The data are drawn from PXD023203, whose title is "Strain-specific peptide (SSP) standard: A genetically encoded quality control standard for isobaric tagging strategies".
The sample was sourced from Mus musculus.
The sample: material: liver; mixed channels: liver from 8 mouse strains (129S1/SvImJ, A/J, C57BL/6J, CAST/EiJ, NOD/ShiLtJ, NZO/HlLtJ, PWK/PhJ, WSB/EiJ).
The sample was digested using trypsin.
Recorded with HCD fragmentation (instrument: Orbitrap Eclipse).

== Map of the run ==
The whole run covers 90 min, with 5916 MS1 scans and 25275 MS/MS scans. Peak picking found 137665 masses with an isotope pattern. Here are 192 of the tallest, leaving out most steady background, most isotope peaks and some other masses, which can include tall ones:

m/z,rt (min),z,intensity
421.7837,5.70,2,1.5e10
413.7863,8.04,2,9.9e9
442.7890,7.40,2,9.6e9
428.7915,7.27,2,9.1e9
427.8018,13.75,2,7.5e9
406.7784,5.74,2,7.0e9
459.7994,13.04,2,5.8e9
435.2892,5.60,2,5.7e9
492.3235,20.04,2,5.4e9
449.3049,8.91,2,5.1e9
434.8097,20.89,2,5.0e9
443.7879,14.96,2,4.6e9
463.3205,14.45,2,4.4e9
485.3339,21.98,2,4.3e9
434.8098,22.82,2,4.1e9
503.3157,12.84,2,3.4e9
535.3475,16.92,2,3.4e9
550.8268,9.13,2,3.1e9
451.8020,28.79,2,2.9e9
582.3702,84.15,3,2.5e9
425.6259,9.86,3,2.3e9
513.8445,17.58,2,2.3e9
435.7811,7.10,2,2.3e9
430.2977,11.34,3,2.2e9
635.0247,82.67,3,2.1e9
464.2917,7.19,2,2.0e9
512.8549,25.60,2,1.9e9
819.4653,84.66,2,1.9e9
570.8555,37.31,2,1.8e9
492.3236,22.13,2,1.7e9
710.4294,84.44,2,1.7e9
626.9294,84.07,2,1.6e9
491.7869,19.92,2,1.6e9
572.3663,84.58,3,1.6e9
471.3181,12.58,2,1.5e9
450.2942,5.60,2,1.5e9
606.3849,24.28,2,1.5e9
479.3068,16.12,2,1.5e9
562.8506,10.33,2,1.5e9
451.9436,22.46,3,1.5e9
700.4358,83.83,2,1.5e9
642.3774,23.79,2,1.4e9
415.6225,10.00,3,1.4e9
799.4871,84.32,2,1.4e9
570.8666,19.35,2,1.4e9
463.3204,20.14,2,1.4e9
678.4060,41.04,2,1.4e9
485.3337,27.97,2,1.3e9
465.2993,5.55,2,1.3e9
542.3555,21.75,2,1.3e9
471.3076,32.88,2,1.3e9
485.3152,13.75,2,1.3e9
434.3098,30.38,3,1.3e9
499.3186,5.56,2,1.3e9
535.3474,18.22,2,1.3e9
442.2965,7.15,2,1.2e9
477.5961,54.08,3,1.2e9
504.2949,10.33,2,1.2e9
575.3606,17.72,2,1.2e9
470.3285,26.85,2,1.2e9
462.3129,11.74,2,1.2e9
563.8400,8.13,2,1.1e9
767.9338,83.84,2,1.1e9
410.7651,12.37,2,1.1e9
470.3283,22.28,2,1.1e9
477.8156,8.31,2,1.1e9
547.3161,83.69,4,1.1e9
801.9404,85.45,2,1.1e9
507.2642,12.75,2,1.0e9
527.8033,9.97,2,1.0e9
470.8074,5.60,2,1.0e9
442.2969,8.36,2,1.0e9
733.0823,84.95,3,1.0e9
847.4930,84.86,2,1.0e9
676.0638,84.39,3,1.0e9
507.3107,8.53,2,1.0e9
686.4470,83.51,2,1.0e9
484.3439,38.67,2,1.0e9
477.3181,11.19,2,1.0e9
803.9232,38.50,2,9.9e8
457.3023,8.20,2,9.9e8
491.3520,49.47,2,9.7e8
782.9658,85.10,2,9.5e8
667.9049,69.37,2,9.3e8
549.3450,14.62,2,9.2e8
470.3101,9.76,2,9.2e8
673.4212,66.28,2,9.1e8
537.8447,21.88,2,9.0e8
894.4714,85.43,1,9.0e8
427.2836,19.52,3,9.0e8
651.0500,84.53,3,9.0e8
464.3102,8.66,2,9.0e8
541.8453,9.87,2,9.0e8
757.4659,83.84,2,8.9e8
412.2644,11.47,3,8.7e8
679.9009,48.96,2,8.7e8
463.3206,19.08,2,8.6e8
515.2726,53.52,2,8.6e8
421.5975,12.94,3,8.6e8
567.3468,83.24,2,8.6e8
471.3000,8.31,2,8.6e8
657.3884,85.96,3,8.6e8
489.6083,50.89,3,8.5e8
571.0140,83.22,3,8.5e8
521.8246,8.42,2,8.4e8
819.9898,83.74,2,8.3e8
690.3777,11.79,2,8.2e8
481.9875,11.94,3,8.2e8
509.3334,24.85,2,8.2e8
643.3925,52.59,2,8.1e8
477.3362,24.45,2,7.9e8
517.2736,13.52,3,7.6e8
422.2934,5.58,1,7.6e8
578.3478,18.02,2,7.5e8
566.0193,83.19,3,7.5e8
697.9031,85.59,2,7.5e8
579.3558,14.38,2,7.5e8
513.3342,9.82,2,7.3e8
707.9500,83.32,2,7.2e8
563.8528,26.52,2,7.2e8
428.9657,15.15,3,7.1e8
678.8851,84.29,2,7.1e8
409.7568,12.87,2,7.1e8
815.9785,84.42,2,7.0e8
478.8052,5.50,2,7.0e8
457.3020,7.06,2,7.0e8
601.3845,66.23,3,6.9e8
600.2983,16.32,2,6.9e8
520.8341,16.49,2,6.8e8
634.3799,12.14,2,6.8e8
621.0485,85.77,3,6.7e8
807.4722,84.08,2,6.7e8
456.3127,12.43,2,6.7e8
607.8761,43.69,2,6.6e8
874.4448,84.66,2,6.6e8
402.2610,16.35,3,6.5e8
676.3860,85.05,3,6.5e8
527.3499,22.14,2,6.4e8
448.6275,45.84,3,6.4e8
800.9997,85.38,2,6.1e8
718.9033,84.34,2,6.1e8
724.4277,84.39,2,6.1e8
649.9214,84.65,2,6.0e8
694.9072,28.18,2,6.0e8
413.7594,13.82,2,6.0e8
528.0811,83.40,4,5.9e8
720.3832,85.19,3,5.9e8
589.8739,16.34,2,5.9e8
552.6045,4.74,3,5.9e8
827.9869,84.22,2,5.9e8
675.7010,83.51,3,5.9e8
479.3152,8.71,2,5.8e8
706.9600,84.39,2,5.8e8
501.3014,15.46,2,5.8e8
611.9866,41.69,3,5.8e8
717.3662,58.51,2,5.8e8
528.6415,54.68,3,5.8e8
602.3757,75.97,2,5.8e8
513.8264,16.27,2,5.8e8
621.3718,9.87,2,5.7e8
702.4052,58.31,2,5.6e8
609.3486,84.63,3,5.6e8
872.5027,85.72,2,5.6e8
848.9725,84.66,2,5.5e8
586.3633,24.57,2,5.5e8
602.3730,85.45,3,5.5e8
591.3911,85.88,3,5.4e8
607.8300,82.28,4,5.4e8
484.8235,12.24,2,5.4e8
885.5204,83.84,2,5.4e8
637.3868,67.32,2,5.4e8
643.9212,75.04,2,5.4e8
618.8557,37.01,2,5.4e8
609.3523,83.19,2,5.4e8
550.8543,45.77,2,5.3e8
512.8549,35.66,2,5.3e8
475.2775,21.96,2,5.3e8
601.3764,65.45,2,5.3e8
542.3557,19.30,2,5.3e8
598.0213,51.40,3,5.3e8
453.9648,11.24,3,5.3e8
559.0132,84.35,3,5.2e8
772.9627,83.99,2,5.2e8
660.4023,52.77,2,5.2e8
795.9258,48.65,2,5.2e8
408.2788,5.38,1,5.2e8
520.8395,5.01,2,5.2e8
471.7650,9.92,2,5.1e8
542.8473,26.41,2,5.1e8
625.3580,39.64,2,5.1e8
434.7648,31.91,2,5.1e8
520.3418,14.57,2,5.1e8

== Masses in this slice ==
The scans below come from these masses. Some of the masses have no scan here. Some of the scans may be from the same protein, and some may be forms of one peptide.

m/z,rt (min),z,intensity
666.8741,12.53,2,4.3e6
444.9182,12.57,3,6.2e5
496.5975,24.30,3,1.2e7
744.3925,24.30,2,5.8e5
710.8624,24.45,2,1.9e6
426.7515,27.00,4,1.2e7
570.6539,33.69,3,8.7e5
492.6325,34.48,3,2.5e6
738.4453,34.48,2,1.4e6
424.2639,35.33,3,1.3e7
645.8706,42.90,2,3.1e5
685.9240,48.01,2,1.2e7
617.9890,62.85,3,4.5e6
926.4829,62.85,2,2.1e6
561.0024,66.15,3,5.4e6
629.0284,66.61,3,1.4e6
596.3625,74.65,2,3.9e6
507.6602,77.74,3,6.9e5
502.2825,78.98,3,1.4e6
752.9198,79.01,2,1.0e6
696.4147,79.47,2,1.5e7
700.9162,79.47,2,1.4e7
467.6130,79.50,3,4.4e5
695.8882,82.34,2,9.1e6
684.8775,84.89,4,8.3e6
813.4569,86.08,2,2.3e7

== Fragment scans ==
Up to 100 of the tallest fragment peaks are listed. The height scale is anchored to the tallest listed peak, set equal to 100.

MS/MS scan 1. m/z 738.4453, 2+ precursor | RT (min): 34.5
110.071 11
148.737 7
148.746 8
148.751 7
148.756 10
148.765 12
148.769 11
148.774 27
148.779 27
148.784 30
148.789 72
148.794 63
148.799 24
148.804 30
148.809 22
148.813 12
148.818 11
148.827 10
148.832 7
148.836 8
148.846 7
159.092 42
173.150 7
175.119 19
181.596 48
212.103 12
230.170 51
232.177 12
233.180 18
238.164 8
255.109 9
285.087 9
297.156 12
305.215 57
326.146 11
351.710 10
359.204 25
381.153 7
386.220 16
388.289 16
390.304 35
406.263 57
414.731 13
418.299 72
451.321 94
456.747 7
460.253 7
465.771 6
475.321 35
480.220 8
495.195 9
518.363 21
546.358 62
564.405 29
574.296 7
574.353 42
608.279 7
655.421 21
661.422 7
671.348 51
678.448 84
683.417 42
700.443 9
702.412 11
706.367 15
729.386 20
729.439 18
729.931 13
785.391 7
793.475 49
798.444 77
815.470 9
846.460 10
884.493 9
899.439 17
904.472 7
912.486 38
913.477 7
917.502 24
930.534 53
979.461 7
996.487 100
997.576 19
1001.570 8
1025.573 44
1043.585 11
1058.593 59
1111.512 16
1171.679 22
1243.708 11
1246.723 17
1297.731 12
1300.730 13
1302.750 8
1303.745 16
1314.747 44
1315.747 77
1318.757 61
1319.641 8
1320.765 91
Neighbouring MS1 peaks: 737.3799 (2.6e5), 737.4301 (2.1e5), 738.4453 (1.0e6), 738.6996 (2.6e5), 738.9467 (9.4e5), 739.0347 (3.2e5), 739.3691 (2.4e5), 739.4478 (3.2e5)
Candidates:
1. (tmtpro)-LGAHDNLK(tmtpro) (confident)
Protein: Fatty acid-binding protein, intestinal (Fabp2, P55050)
Interpreted peaks:
| m/z | ion |
|---|---|
| 451.321 | y1 |
| 564.405 | y2 |
| 678.448 | y3 |
| 793.475 | y4 |
| 930.534 | y5 |
| 465.771 | y5(2+) |
| 1001.570 | y6 |
| 1058.593 | y7 |
| 418.299 | b1 |
| 475.321 | b2 |
| 546.358 | b3 |
| 683.417 | b4 |
| 798.444 | b5 |
| 912.486 | b6 |
| 456.747 | b6(2+) |
| 1025.573 | b7 |
| 661.422 | y3-NH3 |
| 390.304 | a1 |
| 518.363 | a3 |
| 655.421 | a4 |
| 884.493 | a6 |
| 997.576 | a7 |
| 729.439 | parent-H2O(2+) |
| 729.931 | parent-NH3(2+) |
| 381.153 | internal GAHD |
| 480.220 | internal HDNL |
| 110.071 | immonium H |
| 305.215 | cleaved tag |
| 913.477 | b6 M+1 |

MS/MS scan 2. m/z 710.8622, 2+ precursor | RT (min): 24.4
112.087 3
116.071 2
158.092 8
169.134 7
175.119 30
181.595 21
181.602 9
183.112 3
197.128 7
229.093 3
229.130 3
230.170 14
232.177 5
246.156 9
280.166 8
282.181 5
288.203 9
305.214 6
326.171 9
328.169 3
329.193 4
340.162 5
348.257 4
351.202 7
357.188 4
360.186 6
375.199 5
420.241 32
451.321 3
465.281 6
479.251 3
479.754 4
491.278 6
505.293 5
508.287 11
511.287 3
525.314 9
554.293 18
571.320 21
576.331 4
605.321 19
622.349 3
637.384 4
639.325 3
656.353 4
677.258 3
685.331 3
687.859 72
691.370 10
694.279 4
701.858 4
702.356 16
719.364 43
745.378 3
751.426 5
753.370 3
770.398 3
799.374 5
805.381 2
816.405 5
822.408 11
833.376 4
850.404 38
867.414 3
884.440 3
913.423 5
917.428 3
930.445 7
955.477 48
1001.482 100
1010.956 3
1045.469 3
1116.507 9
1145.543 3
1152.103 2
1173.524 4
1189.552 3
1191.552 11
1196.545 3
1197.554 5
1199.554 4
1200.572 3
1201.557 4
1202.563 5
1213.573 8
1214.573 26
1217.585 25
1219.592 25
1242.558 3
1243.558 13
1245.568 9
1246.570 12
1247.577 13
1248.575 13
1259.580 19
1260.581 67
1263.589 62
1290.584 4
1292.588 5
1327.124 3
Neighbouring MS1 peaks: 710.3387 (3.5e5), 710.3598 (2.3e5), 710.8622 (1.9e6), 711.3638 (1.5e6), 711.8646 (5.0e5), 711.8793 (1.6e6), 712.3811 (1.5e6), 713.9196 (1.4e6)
Candidates:
1. (tmtpro)-DANNMPVT(fo)AR (fairly confident)
Protein: a variant or close relative of Peroxiredoxin-6 (Prdx6, O08709)
Interpreted peaks:
| m/z | ion |
|---|---|
| 175.119 | y1 |
| 246.156 | y2 |
| 375.199 | y3 |
| 571.320 | y5 |
| 702.356 | y6 |
| 816.405 | y7 |
| 930.445 | y8 |
| 1001.482 | y9 |
| 420.241 | b1 |
| 491.278 | b2 |
| 605.321 | b3 |
| 719.364 | b4 |
| 850.404 | b5 |
| 158.092 | y1-NH3 |
| 229.130 | y2-NH3 |
| 357.188 | y3-H2O |
| 554.293 | y5-NH3 |
| 685.331 | y6-NH3 |
| 799.374 | y7-NH3 |
| 913.423 | y8-NH3 |
| 833.376 | b5-NH3 |
| 691.370 | a4 |
| 822.408 | a5 |
| 701.858 | parent-H2O(2+) |
| 326.171 | internal PVT(fo) |
| 328.169 | internal MPV |
| 112.087 | immonium R-NH3 |
| 305.214 | cleaved tag |

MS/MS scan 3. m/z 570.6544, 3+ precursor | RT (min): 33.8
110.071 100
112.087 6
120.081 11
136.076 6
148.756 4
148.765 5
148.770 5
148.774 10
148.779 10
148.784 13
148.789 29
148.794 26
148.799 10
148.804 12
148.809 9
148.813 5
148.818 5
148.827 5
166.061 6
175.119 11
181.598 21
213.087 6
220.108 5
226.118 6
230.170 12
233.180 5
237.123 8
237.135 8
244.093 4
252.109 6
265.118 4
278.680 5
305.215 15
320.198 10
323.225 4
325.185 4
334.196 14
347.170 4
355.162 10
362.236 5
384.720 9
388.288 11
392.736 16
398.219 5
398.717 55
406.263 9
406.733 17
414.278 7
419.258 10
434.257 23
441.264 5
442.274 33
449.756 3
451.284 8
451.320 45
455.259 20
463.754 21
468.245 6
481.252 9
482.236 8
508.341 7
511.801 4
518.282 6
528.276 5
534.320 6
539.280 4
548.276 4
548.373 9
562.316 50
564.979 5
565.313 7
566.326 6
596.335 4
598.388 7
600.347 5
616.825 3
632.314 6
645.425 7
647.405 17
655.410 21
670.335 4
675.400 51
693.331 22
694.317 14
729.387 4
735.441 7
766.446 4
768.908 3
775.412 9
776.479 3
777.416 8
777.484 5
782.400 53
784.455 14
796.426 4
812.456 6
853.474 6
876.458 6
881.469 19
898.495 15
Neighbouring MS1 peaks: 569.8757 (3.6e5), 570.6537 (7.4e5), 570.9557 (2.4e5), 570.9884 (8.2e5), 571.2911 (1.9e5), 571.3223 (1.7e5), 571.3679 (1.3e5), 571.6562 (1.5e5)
Candidates:
1. (tmtpro)-EQLHNEGFK(tmtpro) (confident)
Protein: Carbamoyl-phosphate synthase [ammonia], mitochondrial (Cps1, Q8C196)
Interpreted peaks:
| m/z | ion |
|---|---|
| 451.320 | y1 |
| 598.388 | y2 |
| 655.410 | y3 |
| 784.455 | y4 |
| 898.495 | y5 |
| 449.756 | y5(2+) |
| 518.282 | y6(2+) |
| 434.257 | b1 |
| 562.316 | b2 |
| 675.400 | b3 |
| 812.456 | b4 |
| 406.733 | b4(2+) |
| 463.754 | b5(2+) |
| 528.276 | b6(2+) |
| 766.446 | y4-H2O |
| 881.469 | y5-NH3 |
| 398.219 | b4-NH3(2+) |
| 548.276 | b7-NH3(2+) |
| 406.263 | a1 |
| 534.320 | a2 |
| 647.405 | a3 |
| 564.979 | parent-NH3(3+) |
| 244.093 | internal NE |
| 252.109 | internal HN |
| 110.071 | immonium H |
| 120.081 | immonium F |
| 305.215 | cleaved tag |
| 565.313 | parent-NH3(3+) M+1 |

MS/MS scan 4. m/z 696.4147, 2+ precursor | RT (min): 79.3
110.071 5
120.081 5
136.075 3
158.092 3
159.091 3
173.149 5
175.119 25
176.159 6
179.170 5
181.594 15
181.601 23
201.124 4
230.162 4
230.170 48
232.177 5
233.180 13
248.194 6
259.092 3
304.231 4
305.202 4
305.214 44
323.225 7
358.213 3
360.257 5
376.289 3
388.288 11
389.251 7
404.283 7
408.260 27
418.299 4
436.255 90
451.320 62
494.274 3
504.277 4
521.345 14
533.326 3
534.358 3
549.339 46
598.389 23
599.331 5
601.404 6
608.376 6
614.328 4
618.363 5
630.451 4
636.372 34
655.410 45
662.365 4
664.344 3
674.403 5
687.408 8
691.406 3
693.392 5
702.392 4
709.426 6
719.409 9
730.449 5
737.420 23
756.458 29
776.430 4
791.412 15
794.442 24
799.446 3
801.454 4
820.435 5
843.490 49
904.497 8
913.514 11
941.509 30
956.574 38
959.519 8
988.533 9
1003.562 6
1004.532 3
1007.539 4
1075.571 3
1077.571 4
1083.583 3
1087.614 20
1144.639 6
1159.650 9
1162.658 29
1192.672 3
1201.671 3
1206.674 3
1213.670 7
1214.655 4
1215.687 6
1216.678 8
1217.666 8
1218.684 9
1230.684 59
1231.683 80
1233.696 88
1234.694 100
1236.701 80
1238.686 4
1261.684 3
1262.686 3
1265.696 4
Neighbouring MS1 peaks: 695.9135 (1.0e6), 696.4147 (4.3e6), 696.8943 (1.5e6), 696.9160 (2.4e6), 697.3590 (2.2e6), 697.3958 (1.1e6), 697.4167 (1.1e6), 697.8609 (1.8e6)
Candidates:
1. (tmtpro)-MLSTGFK(tmtpro) (confident)
Protein: Carbamoyl-phosphate synthase [ammonia], mitochondrial (Cps1, Q8C196) (or a close relative)
Interpreted peaks:
| m/z | ion |
|---|---|
| 451.320 | y1 |
| 598.389 | y2 |
| 655.410 | y3 |
| 756.458 | y4 |
| 843.490 | y5 |
| 956.574 | y6 |
| 436.255 | b1 |
| 549.339 | b2 |
| 636.372 | b3 |
| 737.420 | b4 |
| 794.442 | b5 |
| 941.509 | b6 |
| 618.363 | b3-H2O |
| 719.409 | b4-H2O |
| 776.430 | b5-H2O |
| 408.260 | a1 |
| 521.345 | a2 |
| 608.376 | a3 |
| 709.426 | a4 |
| 913.514 | a6 |
| 687.408 | parent-H2O(2+) |
| 120.081 | immonium F |
| 305.214 | cleaved tag |

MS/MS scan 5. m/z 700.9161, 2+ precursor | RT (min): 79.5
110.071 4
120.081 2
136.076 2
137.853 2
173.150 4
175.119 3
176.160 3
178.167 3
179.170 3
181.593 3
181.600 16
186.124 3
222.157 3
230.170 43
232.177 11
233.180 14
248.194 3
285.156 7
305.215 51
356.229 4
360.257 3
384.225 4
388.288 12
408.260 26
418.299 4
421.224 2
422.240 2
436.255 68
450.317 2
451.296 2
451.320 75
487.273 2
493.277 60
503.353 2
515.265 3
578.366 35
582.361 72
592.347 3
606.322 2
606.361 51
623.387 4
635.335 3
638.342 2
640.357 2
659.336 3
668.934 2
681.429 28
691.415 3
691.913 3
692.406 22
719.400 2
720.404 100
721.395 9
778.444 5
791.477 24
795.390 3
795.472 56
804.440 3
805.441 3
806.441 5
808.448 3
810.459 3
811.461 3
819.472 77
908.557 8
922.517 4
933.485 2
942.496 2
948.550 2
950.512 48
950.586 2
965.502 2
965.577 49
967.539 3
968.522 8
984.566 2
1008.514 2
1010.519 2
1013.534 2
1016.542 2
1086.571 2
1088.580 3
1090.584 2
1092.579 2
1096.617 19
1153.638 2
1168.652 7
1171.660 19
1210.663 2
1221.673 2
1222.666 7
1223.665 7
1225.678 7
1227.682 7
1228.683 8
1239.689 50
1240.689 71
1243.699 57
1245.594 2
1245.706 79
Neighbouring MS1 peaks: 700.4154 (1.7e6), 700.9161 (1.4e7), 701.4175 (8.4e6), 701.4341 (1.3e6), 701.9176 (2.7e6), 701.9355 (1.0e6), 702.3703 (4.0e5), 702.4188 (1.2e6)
Candidates:
1. (tmtpro)-MGINVMK(tmtpro) (confident)
Protein: Fatty acid-binding protein, intestinal (Fabp2, P55050)
Interpreted peaks:
| m/z | ion |
|---|---|
| 451.320 | y1 |
| 582.361 | y2 |
| 681.429 | y3 |
| 795.472 | y4 |
| 908.557 | y5 |
| 965.577 | y6 |
| 436.255 | b1 |
| 493.277 | b2 |
| 606.361 | b3 |
| 720.404 | b4 |
| 819.472 | b5 |
| 950.512 | b6 |
| 778.444 | y4-NH3 |
| 948.550 | y6-NH3 |
| 933.485 | b6-NH3 |
| 408.260 | a1 |
| 578.366 | a3 |
| 791.477 | a5 |
| 922.517 | a6 |
| 691.913 | parent-H2O(2+) |
| 692.406 | parent-NH3(2+) |
| 285.156 | internal GIN |
| 384.225 | internal GINV |
| 305.215 | cleaved tag |
| 721.395 | b4 M+1 |

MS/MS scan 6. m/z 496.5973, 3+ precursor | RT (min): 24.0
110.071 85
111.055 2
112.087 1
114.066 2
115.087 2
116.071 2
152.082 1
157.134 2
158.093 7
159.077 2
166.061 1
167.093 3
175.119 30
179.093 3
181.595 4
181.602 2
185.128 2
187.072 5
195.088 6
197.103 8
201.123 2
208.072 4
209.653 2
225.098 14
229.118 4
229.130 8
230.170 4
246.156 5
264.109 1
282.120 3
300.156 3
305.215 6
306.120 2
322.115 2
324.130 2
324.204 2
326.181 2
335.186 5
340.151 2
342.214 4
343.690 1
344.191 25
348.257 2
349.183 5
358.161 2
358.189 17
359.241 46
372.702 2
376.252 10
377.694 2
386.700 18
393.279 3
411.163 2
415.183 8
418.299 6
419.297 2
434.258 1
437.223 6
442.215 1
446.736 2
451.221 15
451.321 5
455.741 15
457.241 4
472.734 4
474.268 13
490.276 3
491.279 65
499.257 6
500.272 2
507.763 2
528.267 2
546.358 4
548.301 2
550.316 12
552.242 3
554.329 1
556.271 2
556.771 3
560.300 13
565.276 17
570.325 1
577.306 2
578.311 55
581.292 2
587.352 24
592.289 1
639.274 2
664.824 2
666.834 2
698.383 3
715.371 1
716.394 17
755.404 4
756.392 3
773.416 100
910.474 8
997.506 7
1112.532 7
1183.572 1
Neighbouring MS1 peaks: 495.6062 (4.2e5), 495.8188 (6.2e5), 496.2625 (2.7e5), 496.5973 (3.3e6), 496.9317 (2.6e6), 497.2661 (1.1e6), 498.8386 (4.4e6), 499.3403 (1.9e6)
Candidates:
1. (tmtpro)-ADSHGELDLAR (confident)
Protein: Acyl-coenzyme A thioesterase 1 (Acot1, O55137) (or a close relative)
Interpreted peaks:
| m/z | ion |
|---|---|
| 175.119 | y1 |
| 246.156 | y2 |
| 359.241 | y3 |
| 474.268 | y4 |
| 587.352 | y5 |
| 716.394 | y6 |
| 773.416 | y7 |
| 910.474 | y8 |
| 455.741 | y8(2+) |
| 997.506 | y9 |
| 499.257 | y9(2+) |
| 1112.532 | y10 |
| 556.771 | y10(2+) |
| 376.252 | b1 |
| 491.279 | b2 |
| 578.311 | b3 |
| 715.371 | b4 |
| 358.189 | b4(2+) |
| 386.700 | b5(2+) |
| 451.221 | b6(2+) |
| 507.763 | b7(2+) |
| 565.276 | b8(2+) |
| 158.093 | y1-NH3 |
| 229.130 | y2-NH3 |
| 342.214 | y3-NH3 |
| 457.241 | y4-NH3 |
| 570.325 | y5-NH3 |
| 698.383 | y6-H2O |
| 755.404 | y7-H2O |
| 756.392 | y7-NH3 |
| 446.736 | y8-H2O(2+) |
| 560.300 | b3-H2O |
| 349.183 | b4-H2O(2+) |
| 377.694 | b5-H2O(2+) |
| 442.215 | b6-H2O(2+) |
| 556.271 | b8-H2O(2+) |
| 348.257 | a1 |
| 550.316 | a3 |
| 157.134 | internal LA-CO |
| 159.077 | internal GE-CO |
| 167.093 | internal HG-CO |
| 185.128 | internal LA |
| 187.072 | internal GE |
| 195.088 | internal HG |
| 197.103 | internal SH-CO |
| 201.123 | internal LD-CO |
| 225.098 | internal SH |
| 229.118 | internal LD |
| 264.109 | internal SHG-H2O |
| 282.120 | internal SHG |
| 300.156 | internal GEL |
| 306.120 | internal HGE-H2O |
| 324.130 | internal HGE |
| 340.151 | internal ELD-H2O |
| 358.161 | internal ELD |
| 411.163 | internal SHGE |
| 415.183 | internal GELD |
| 110.071 | immonium H |
| 112.087 | immonium R-NH3 |
| 305.215 | cleaved tag |

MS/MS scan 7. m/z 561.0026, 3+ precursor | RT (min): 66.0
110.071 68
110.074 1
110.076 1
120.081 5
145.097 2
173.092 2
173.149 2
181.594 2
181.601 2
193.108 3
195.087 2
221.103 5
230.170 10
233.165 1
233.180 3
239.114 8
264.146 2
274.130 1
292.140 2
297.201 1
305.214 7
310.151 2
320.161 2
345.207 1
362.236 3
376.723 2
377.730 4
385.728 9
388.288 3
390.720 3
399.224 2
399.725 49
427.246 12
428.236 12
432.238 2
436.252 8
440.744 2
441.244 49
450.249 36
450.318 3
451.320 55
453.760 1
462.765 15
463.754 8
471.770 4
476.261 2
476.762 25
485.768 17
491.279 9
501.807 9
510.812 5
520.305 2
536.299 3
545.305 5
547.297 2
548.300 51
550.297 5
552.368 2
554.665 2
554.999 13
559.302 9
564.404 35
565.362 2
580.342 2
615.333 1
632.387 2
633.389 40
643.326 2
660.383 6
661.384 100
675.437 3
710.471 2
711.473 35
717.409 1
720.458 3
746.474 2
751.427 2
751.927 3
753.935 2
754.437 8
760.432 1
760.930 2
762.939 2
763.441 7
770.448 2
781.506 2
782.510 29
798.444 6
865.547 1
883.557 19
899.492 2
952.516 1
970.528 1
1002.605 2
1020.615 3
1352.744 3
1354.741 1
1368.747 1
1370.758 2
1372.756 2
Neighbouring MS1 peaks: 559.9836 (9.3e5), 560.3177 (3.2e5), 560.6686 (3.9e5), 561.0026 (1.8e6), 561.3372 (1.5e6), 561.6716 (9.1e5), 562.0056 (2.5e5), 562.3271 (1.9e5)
Candidates:
1. (tmtpro)-GEGIHTAFLK(tmtpro) (confident)
Protein: Carbamoyl-phosphate synthase [ammonia], mitochondrial (Cps1, Q8C196)
Interpreted peaks:
| m/z | ion |
|---|---|
| 451.320 | y1 |
| 564.404 | y2 |
| 711.473 | y3 |
| 782.510 | y4 |
| 883.557 | y5 |
| 1020.615 | y6 |
| 510.812 | y6(2+) |
| 660.383 | y9(2+) |
| 362.236 | b1 |
| 491.279 | b2 |
| 548.300 | b3 |
| 661.384 | b4 |
| 798.444 | b5 |
| 399.725 | b5(2+) |
| 899.492 | b6 |
| 450.249 | b6(2+) |
| 970.528 | b7 |
| 485.768 | b7(2+) |
| 559.302 | b8(2+) |
| 865.547 | y5-H2O |
| 1002.605 | y6-H2O |
| 501.807 | y6-H2O(2+) |
| 390.720 | b5-H2O(2+) |
| 441.244 | b6-H2O(2+) |
| 952.516 | b7-H2O |
| 476.762 | b7-H2O(2+) |
| 550.297 | b8-H2O(2+) |
| 520.305 | a3 |
| 633.389 | a4 |
| 770.448 | a5 |
| 554.999 | parent-H2O(3+) |
| 145.097 | internal TA-CO |
| 173.092 | internal TA |
| 221.103 | internal HT-H2O |
| 239.114 | internal HT |
| 292.140 | internal HTA-H2O |
| 310.151 | internal HTA |
| 320.161 | internal TAF |
| 110.071 | immonium H |
| 120.081 | immonium F |
| 305.214 | cleaved tag |

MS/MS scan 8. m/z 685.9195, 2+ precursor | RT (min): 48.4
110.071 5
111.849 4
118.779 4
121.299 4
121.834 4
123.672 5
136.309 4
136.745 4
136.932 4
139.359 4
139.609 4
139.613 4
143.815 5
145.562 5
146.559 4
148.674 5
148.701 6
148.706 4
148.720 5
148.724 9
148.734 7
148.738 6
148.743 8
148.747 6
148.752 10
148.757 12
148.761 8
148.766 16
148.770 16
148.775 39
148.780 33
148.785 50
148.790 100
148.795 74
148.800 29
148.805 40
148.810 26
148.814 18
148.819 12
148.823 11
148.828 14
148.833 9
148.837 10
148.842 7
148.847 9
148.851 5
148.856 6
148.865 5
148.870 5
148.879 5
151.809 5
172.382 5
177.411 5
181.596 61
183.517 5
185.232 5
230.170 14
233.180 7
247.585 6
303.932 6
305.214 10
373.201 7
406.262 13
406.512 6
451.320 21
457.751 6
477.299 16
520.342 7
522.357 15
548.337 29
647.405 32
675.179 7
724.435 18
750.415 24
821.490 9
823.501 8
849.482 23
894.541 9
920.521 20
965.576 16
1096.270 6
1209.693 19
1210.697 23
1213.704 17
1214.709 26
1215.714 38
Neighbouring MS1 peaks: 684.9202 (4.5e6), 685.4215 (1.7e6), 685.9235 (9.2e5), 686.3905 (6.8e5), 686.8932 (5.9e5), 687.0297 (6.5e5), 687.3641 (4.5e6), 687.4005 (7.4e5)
Candidates:
1. (tmtpro)-TAAVCVAK(tmtpro) (confident)
Protein: AP-1 complex subunit beta-1 (Ap1b1, O35643) (or a close relative)
Interpreted peaks:
| m/z | ion |
|---|---|
| 451.320 | y1 |
| 522.357 | y2 |
| 724.435 | y4 |
| 823.501 | y5 |
| 894.541 | y6 |
| 965.576 | y7 |
| 406.262 | b1 |
| 477.299 | b2 |
| 548.337 | b3 |
| 647.405 | b4 |
| 750.415 | b5 |
| 849.482 | b6 |
| 920.521 | b7 |
| 520.342 | a3 |
| 821.490 | a6 |
| 305.214 | cleaved tag |

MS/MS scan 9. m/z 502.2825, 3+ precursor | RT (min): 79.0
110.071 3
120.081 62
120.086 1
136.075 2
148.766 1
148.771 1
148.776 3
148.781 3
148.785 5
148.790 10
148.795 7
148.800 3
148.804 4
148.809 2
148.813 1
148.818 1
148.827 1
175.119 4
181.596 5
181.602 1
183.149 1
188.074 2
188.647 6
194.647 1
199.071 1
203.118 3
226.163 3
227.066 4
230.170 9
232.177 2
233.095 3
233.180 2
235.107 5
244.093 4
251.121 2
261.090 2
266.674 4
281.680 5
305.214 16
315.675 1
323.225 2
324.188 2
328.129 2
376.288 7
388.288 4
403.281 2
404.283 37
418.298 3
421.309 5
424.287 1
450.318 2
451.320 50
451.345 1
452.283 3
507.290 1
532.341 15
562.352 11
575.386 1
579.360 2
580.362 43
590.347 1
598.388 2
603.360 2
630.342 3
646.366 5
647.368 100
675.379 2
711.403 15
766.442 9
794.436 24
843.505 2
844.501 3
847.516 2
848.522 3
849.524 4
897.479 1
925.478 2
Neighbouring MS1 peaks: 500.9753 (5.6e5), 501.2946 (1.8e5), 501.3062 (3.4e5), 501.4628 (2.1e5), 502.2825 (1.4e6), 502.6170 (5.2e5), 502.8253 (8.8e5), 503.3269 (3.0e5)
Candidates:
1. (tmtpro)-VQDFMEK(tmtpro) (confident)
Protein: Phospholipase B-like 1 (Plbd1, Q8VCI0)
Interpreted peaks:
| m/z | ion |
|---|---|
| 451.320 | y1 |
| 226.163 | y1(2+) |
| 580.362 | y2 |
| 711.403 | y3 |
| 404.283 | b1 |
| 532.341 | b2 |
| 647.368 | b3 |
| 794.436 | b4 |
| 925.478 | b5 |
| 562.352 | y2-H2O |
| 281.680 | y2-H2O(2+) |
| 630.342 | b3-NH3 |
| 376.288 | a1 |
| 766.442 | a4 |
| 897.479 | a5 |
| 233.095 | internal ME-CO |
| 244.093 | internal QD |
| 261.090 | internal ME |
| 120.081 | immonium F |
| 305.214 | cleaved tag |

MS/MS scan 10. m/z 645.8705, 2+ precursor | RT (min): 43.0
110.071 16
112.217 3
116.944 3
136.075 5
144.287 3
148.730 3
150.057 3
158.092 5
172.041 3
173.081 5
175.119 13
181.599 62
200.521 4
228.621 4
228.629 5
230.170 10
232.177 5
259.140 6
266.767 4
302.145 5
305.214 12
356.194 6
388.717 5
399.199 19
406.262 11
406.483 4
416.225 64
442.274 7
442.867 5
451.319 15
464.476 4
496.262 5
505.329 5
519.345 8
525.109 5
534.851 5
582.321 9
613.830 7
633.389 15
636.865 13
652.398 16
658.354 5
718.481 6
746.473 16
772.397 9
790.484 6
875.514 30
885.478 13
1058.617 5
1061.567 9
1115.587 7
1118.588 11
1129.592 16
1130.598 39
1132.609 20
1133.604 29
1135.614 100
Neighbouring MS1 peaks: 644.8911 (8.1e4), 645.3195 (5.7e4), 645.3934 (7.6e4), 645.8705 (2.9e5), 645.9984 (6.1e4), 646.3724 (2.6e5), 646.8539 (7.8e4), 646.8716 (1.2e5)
Candidates:
1. (tmtpro)-TLNLEPSGR (confident)
Protein: Acyl-coenzyme A thioesterase 1 (Acot1, O55137)
Interpreted peaks:
| m/z | ion |
|---|---|
| 175.119 | y1 |
| 416.225 | y4 |
| 658.354 | y6 |
| 772.397 | y7 |
| 885.478 | y8 |
| 406.262 | b1 |
| 519.345 | b2 |
| 633.389 | b3 |
| 746.473 | b4 |
| 875.514 | b5 |
| 158.092 | y1-NH3 |
| 302.145 | y3-NH3 |
| 399.199 | y4-NH3 |
| 718.481 | a4 |
| 636.865 | parent-H2O(2+) |
| 305.214 | cleaved tag |

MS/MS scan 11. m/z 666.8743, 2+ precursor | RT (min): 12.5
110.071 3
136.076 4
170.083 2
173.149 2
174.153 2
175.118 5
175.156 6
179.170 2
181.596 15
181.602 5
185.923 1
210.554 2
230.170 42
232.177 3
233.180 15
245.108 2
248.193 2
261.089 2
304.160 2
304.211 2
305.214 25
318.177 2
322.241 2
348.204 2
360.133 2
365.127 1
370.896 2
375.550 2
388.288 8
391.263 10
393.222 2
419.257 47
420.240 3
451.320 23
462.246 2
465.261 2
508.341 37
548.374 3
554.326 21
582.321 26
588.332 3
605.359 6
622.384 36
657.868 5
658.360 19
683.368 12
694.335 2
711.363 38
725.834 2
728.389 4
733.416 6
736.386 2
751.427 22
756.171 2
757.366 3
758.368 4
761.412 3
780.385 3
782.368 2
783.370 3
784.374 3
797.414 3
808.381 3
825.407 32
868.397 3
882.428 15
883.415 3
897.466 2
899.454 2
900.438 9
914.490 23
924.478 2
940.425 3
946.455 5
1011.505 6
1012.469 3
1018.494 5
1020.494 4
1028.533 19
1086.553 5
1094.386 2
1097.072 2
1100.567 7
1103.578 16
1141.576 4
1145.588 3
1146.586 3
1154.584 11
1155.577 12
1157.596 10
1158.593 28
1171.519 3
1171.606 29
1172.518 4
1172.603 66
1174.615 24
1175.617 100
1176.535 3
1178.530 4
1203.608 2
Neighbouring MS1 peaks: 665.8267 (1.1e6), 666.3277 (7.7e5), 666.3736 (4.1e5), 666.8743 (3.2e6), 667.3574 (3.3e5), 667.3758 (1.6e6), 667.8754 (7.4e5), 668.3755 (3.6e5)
Candidates:
1. (tmtpro)-NYEGGGK(tmtpro) (confident)
Protein: Coiled-coil domain containing 168 (Ccdc168, A0A571BEV2)
Interpreted peaks:
| m/z | ion |
|---|---|
| 451.320 | y1 |
| 508.341 | y2 |
| 622.384 | y4 |
| 751.427 | y5 |
| 914.490 | y6 |
| 419.257 | b1 |
| 582.321 | b2 |
| 711.363 | b3 |
| 825.407 | b5 |
| 882.428 | b6 |
| 605.359 | y4-NH3 |
| 733.416 | y5-H2O |
| 897.466 | y6-NH3 |
| 694.335 | b3-NH3 |
| 808.381 | b5-NH3 |
| 391.263 | a1 |
| 554.326 | a2 |
| 683.368 | a3 |
| 797.414 | a5 |
| 657.868 | parent-H2O(2+) |
| 658.360 | parent-NH3(2+) |
| 136.076 | immonium Y |
| 305.214 | cleaved tag |

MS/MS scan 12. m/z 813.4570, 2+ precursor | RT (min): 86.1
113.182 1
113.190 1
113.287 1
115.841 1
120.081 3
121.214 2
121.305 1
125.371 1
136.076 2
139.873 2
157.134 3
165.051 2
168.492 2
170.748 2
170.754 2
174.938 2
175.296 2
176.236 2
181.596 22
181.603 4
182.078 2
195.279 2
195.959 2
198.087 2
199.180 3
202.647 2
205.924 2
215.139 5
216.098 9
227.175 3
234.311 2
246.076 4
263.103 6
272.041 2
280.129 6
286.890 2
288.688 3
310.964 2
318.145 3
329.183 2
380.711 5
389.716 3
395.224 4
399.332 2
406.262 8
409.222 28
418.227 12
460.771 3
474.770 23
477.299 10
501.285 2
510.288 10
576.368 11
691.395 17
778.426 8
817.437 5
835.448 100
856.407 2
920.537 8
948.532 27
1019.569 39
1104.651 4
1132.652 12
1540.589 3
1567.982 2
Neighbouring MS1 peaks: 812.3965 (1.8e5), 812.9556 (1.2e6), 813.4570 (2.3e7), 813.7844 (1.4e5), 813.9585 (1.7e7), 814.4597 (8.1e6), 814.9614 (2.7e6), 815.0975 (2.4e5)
Candidates:
1. (tmtpro)-TAVDSGIALLTNF (confident)
Protein: Carbamoyl-phosphate synthase [ammonia], mitochondrial (Cps1, Q8C196)
Interpreted peaks:
| m/z | ion |
|---|---|
| 280.129 | y2 |
| 406.262 | b1 |
| 477.299 | b2 |
| 576.368 | b3 |
| 691.395 | b4 |
| 778.426 | b5 |
| 835.448 | b6 |
| 948.532 | b7 |
| 1019.569 | b8 |
| 1132.652 | b9 |
| 263.103 | y2-NH3 |
| 817.437 | b6-H2O |
| 920.537 | a7 |
| 1104.651 | a9 |
| 198.087 | internal TN-H2O |
| 199.180 | internal LL-CO |
| 215.139 | internal LT |
| 216.098 | internal TN |
| 227.175 | internal LL |
| 329.183 | internal LTN |
| 120.081 | immonium F |

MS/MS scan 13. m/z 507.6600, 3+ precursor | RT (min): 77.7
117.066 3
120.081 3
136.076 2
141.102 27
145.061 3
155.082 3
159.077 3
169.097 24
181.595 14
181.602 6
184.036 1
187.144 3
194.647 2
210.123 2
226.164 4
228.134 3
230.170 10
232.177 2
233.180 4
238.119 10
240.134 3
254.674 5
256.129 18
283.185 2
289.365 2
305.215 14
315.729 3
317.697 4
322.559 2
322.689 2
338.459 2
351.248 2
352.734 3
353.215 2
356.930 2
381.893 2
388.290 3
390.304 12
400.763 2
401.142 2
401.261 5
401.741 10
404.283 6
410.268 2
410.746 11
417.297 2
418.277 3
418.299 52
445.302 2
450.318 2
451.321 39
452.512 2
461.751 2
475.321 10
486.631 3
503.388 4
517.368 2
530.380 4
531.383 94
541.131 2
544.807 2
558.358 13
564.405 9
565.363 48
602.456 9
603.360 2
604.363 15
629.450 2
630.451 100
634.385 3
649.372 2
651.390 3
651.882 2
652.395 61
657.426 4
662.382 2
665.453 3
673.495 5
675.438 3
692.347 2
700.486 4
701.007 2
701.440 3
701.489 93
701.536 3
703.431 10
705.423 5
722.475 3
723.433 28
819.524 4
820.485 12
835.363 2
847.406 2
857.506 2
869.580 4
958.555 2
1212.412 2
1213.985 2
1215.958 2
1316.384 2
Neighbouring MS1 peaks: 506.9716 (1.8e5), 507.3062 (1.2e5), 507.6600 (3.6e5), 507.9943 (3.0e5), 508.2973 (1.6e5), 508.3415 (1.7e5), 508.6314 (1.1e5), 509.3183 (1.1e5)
Candidates:
1. (tmtpro)-LLVAPASGGK(tmtpro) (confident)
Protein: Collagen alpha-1(XIV) chain (Col14a1, Q80X19)
Interpreted peaks:
| m/z | ion |
|---|---|
| 451.321 | y1 |
| 226.164 | y1(2+) |
| 254.674 | y2(2+) |
| 565.363 | y3 |
| 283.185 | y3(2+) |
| 652.395 | y4 |
| 723.433 | y5 |
| 820.485 | y6 |
| 410.746 | y6(2+) |
| 418.299 | b1 |
| 531.383 | b2 |
| 630.451 | b3 |
| 701.489 | b4 |
| 869.580 | b6 |
| 634.385 | y4-H2O |
| 317.697 | y4-H2O(2+) |
| 705.423 | y5-H2O |
| 353.215 | y5-H2O(2+) |
| 401.741 | y6-H2O(2+) |
| 390.304 | a1 |
| 503.388 | a2 |
| 602.456 | a3 |
| 673.495 | a4 |
| 117.066 | internal SG-CO |
| 141.102 | internal AP-CO |
| 145.061 | internal SG |
| 159.077 | internal AS |
| 169.097 | internal AP |
| 238.119 | internal PAS-H2O |
| 240.134 | internal APA |
| 256.129 | internal PAS |
| 305.215 | cleaved tag |

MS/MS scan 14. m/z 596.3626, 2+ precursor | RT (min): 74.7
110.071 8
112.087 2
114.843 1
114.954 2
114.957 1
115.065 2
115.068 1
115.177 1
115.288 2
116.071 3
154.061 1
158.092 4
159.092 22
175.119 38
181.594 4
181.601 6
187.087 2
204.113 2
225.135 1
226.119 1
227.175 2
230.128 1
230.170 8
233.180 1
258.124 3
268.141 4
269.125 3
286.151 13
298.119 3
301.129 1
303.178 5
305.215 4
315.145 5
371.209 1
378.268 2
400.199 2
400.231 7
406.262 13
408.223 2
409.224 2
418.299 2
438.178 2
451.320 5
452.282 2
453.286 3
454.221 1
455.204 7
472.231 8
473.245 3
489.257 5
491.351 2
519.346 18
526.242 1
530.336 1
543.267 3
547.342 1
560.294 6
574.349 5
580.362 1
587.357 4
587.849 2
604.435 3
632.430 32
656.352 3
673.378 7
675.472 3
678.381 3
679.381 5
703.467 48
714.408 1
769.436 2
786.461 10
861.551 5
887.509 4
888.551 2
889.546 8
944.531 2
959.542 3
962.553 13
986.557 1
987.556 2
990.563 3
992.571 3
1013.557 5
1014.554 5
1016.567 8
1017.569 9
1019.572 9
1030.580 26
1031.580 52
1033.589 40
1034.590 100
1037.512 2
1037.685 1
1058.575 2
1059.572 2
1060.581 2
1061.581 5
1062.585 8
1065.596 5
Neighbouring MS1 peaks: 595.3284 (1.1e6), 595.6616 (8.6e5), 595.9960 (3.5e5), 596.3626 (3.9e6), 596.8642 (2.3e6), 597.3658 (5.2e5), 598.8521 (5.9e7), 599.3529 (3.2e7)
Candidates:
1. (tmtpro)-TLLAWQR (confident)
Protein: Phospholipase B-like 1 (Plbd1, Q8VCI0)
Interpreted peaks:
| m/z | ion |
|---|---|
| 175.119 | y1 |
| 303.178 | y2 |
| 489.257 | y3 |
| 560.294 | y4 |
| 673.378 | y5 |
| 786.461 | y6 |
| 406.262 | b1 |
| 519.346 | b2 |
| 632.430 | b3 |
| 703.467 | b4 |
| 889.546 | b5 |
| 158.092 | y1-NH3 |
| 286.151 | y2-NH3 |
| 472.231 | y3-NH3 |
| 543.267 | y4-NH3 |
| 656.352 | y5-NH3 |
| 769.436 | y6-NH3 |
| 378.268 | a1 |
| 491.351 | a2 |
| 604.435 | a3 |
| 675.472 | a4 |
| 861.551 | a5 |
| 587.357 | parent-H2O(2+) |
| 587.849 | parent-NH3(2+) |
| 371.209 | internal LAW |
| 112.087 | immonium R-NH3 |
| 159.092 | immonium W |
| 305.215 | cleaved tag |

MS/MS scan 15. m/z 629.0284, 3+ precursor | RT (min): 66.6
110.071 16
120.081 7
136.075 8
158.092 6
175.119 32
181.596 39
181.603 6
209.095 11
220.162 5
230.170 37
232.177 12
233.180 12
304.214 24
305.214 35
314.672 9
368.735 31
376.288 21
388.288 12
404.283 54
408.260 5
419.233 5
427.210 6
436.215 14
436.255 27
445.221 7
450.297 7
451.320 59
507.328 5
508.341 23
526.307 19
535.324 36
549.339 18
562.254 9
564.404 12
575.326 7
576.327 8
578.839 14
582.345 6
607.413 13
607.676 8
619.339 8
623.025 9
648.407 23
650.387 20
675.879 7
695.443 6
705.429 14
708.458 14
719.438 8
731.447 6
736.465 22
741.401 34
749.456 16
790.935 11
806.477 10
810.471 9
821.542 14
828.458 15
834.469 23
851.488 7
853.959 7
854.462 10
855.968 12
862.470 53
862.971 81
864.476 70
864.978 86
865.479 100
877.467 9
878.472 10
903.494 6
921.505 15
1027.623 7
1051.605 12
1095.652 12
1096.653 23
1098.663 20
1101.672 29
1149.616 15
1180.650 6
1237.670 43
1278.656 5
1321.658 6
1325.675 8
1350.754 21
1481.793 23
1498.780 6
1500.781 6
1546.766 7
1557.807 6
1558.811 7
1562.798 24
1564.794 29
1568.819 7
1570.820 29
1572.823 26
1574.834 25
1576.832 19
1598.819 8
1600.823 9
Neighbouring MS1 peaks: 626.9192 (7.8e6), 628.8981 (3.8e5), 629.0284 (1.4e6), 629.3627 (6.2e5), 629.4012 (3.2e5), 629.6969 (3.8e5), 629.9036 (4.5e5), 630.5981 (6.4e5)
Candidates:
1. (tmtpro)-VMIGESIDEK(tmtpro)R (confident)
Protein: Carbamoyl-phosphate synthase [ammonia], mitochondrial (Cps1, Q8C196)
Interpreted peaks:
| m/z | ion |
|---|---|
| 175.119 | y1 |
| 304.214 | y2(2+) |
| 736.465 | y3 |
| 368.735 | y3(2+) |
| 851.488 | y4 |
| 1051.605 | y6 |
| 526.307 | y6(2+) |
| 1180.650 | y7 |
| 1237.670 | y8 |
| 619.339 | y8(2+) |
| 1350.754 | y9 |
| 675.879 | y9(2+) |
| 1481.793 | y10 |
| 741.401 | y10(2+) |
| 404.283 | b1 |
| 535.324 | b2 |
| 648.407 | b3 |
| 705.429 | b4 |
| 834.469 | b5 |
| 921.505 | b6 |
| 1149.616 | b8 |
| 1278.656 | b9 |
| 158.092 | y1-NH3 |
| 719.438 | y3-NH3 |
| 903.494 | b6-H2O |
| 376.288 | a1 |
| 507.328 | a2 |
| 806.477 | a5 |
| 623.025 | parent-H2O(3+) |
| 305.214 | cleaved tag |

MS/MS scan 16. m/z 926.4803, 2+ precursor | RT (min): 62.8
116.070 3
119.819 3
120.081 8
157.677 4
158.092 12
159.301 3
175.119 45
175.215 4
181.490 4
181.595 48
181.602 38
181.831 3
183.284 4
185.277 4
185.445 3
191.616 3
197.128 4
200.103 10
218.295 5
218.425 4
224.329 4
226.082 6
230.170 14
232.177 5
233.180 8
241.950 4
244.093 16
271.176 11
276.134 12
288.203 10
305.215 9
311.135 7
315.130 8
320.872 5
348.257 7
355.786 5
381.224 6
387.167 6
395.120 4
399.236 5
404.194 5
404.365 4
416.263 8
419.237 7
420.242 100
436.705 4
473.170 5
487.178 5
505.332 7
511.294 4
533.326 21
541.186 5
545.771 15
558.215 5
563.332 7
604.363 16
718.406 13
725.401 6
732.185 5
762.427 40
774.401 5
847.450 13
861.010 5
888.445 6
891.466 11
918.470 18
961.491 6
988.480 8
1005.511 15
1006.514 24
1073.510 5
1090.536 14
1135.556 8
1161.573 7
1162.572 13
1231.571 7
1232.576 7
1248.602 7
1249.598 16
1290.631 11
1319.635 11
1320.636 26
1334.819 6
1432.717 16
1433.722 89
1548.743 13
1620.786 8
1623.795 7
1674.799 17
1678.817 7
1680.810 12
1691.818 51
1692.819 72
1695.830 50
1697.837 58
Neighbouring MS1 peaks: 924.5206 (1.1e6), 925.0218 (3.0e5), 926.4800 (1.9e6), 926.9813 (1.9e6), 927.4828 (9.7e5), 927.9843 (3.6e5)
Candidates:
1. (tmtpro)-DIANENEAQFQIR (confident)
Protein: AP-1 complex subunit beta-1 (Ap1b1, O35643)
Interpreted peaks:
| m/z | ion |
|---|---|
| 175.119 | y1 |
| 288.203 | y2 |
| 416.263 | y3 |
| 563.332 | y4 |
| 762.427 | y6 |
| 891.466 | y7 |
| 1005.511 | y8 |
| 1248.602 | y10 |
| 1319.635 | y11 |
| 1432.717 | y12 |
| 420.242 | b1 |
| 533.326 | b2 |
| 604.363 | b3 |
| 718.406 | b4 |
| 847.450 | b5 |
| 961.491 | b6 |
| 1090.536 | b7 |
| 1161.573 | b8 |
| 158.092 | y1-NH3 |
| 271.176 | y2-NH3 |
| 399.236 | y3-NH3 |
| 988.480 | y8-NH3 |
| 1231.571 | y10-NH3 |
| 1073.510 | b7-NH3 |
| 505.332 | a2 |
| 315.130 | internal ANE |
| 404.194 | internal QFQ |
| 487.178 | internal NENE |
| 120.081 | immonium F |
| 305.215 | cleaved tag |
| 1232.576 | y10-NH3 M+1 |

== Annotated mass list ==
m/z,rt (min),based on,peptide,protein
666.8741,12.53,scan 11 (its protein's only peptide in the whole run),(tmtpro)-NYEGGGK(tmtpro),Ccdc168 (rests on one peptide)
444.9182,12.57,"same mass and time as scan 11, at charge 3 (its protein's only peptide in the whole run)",(tmtpro)-NYEGGGK(tmtpro),Ccdc168 (rests on one peptide)
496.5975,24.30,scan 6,(tmtpro)-ADSHGELDLAR,Acot1 (or a close relative)
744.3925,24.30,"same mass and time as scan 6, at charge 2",(tmtpro)-ADSHGELDLAR,Acot1 (or a close relative)
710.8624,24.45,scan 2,(tmtpro)-DANNMPVT(fo)AR,a variant or close relative of Prdx6
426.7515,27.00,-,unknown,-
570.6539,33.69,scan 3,(tmtpro)-EQLHNEGFK(tmtpro),Cps1
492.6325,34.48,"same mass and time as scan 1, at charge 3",(tmtpro)-LGAHDNLK(tmtpro),Fabp2
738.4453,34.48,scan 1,(tmtpro)-LGAHDNLK(tmtpro),Fabp2
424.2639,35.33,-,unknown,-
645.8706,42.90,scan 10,(tmtpro)-TLNLEPSGR,Acot1
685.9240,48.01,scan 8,(tmtpro)-TAAVCVAK(tmtpro),Ap1b1 (or a close relative)
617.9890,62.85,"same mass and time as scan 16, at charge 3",(tmtpro)-DIANENEAQFQIR,Ap1b1
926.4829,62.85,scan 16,(tmtpro)-DIANENEAQFQIR,Ap1b1
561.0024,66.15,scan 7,(tmtpro)-GEGIHTAFLK(tmtpro),Cps1
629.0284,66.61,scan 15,(tmtpro)-VMIGESIDEK(tmtpro)R,Cps1
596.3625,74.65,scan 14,(tmtpro)-TLLAWQR,Plbd1
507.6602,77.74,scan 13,(tmtpro)-LLVAPASGGK(tmtpro),Col14a1
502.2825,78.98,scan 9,(tmtpro)-VQDFMEK(tmtpro),Plbd1
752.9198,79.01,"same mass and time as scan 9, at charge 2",(tmtpro)-VQDFMEK(tmtpro),Plbd1
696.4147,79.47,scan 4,(tmtpro)-MLSTGFK(tmtpro),Cps1 (or a close relative)
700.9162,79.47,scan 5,(tmtpro)-MGINVMK(tmtpro),Fabp2
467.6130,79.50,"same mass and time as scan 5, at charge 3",(tmtpro)-MGINVMK(tmtpro),Fabp2
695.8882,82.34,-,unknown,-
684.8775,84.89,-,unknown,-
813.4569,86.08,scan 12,(tmtpro)-TAVDSGIALLTNF,Cps1

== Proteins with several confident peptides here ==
- Scans 1 and 5: 2 peptides of Fatty acid-binding protein, intestinal (Fabp2, P55050). These scans cover residues 22-28 and 31-38 of its 132 residues.
- Scans 3, 4, 7, 12 and 15: 5 peptides of Carbamoyl-phosphate synthase [ammonia], mitochondrial (Cps1, Q8C196). These scans cover residues 1282-1292, 1339-1348, 1350-1356, 1379-1387 and 1455-1467 of its 1500 residues. 1 of the peptides could also come from a close relative.
- Scans 6 and 10: 2 peptides of Acyl-coenzyme A thioesterase 1 (Acot1, O55137). These scans cover residues 4-12 and 54-64 of its 419 residues. 1 of the peptides could also come from a close relative.
- Scans 8 and 16: 2 peptides of AP-1 complex subunit beta-1 (Ap1b1, O35643). These scans cover residues 140-147 and 849-861 of its 943 residues. 1 of the peptides could also come from a close relative.
- Scans 9 and 14: 2 peptides of Phospholipase B-like 1 (Plbd1, Q8VCI0). These scans cover residues 136-142 and 320-326 of its 550 residues.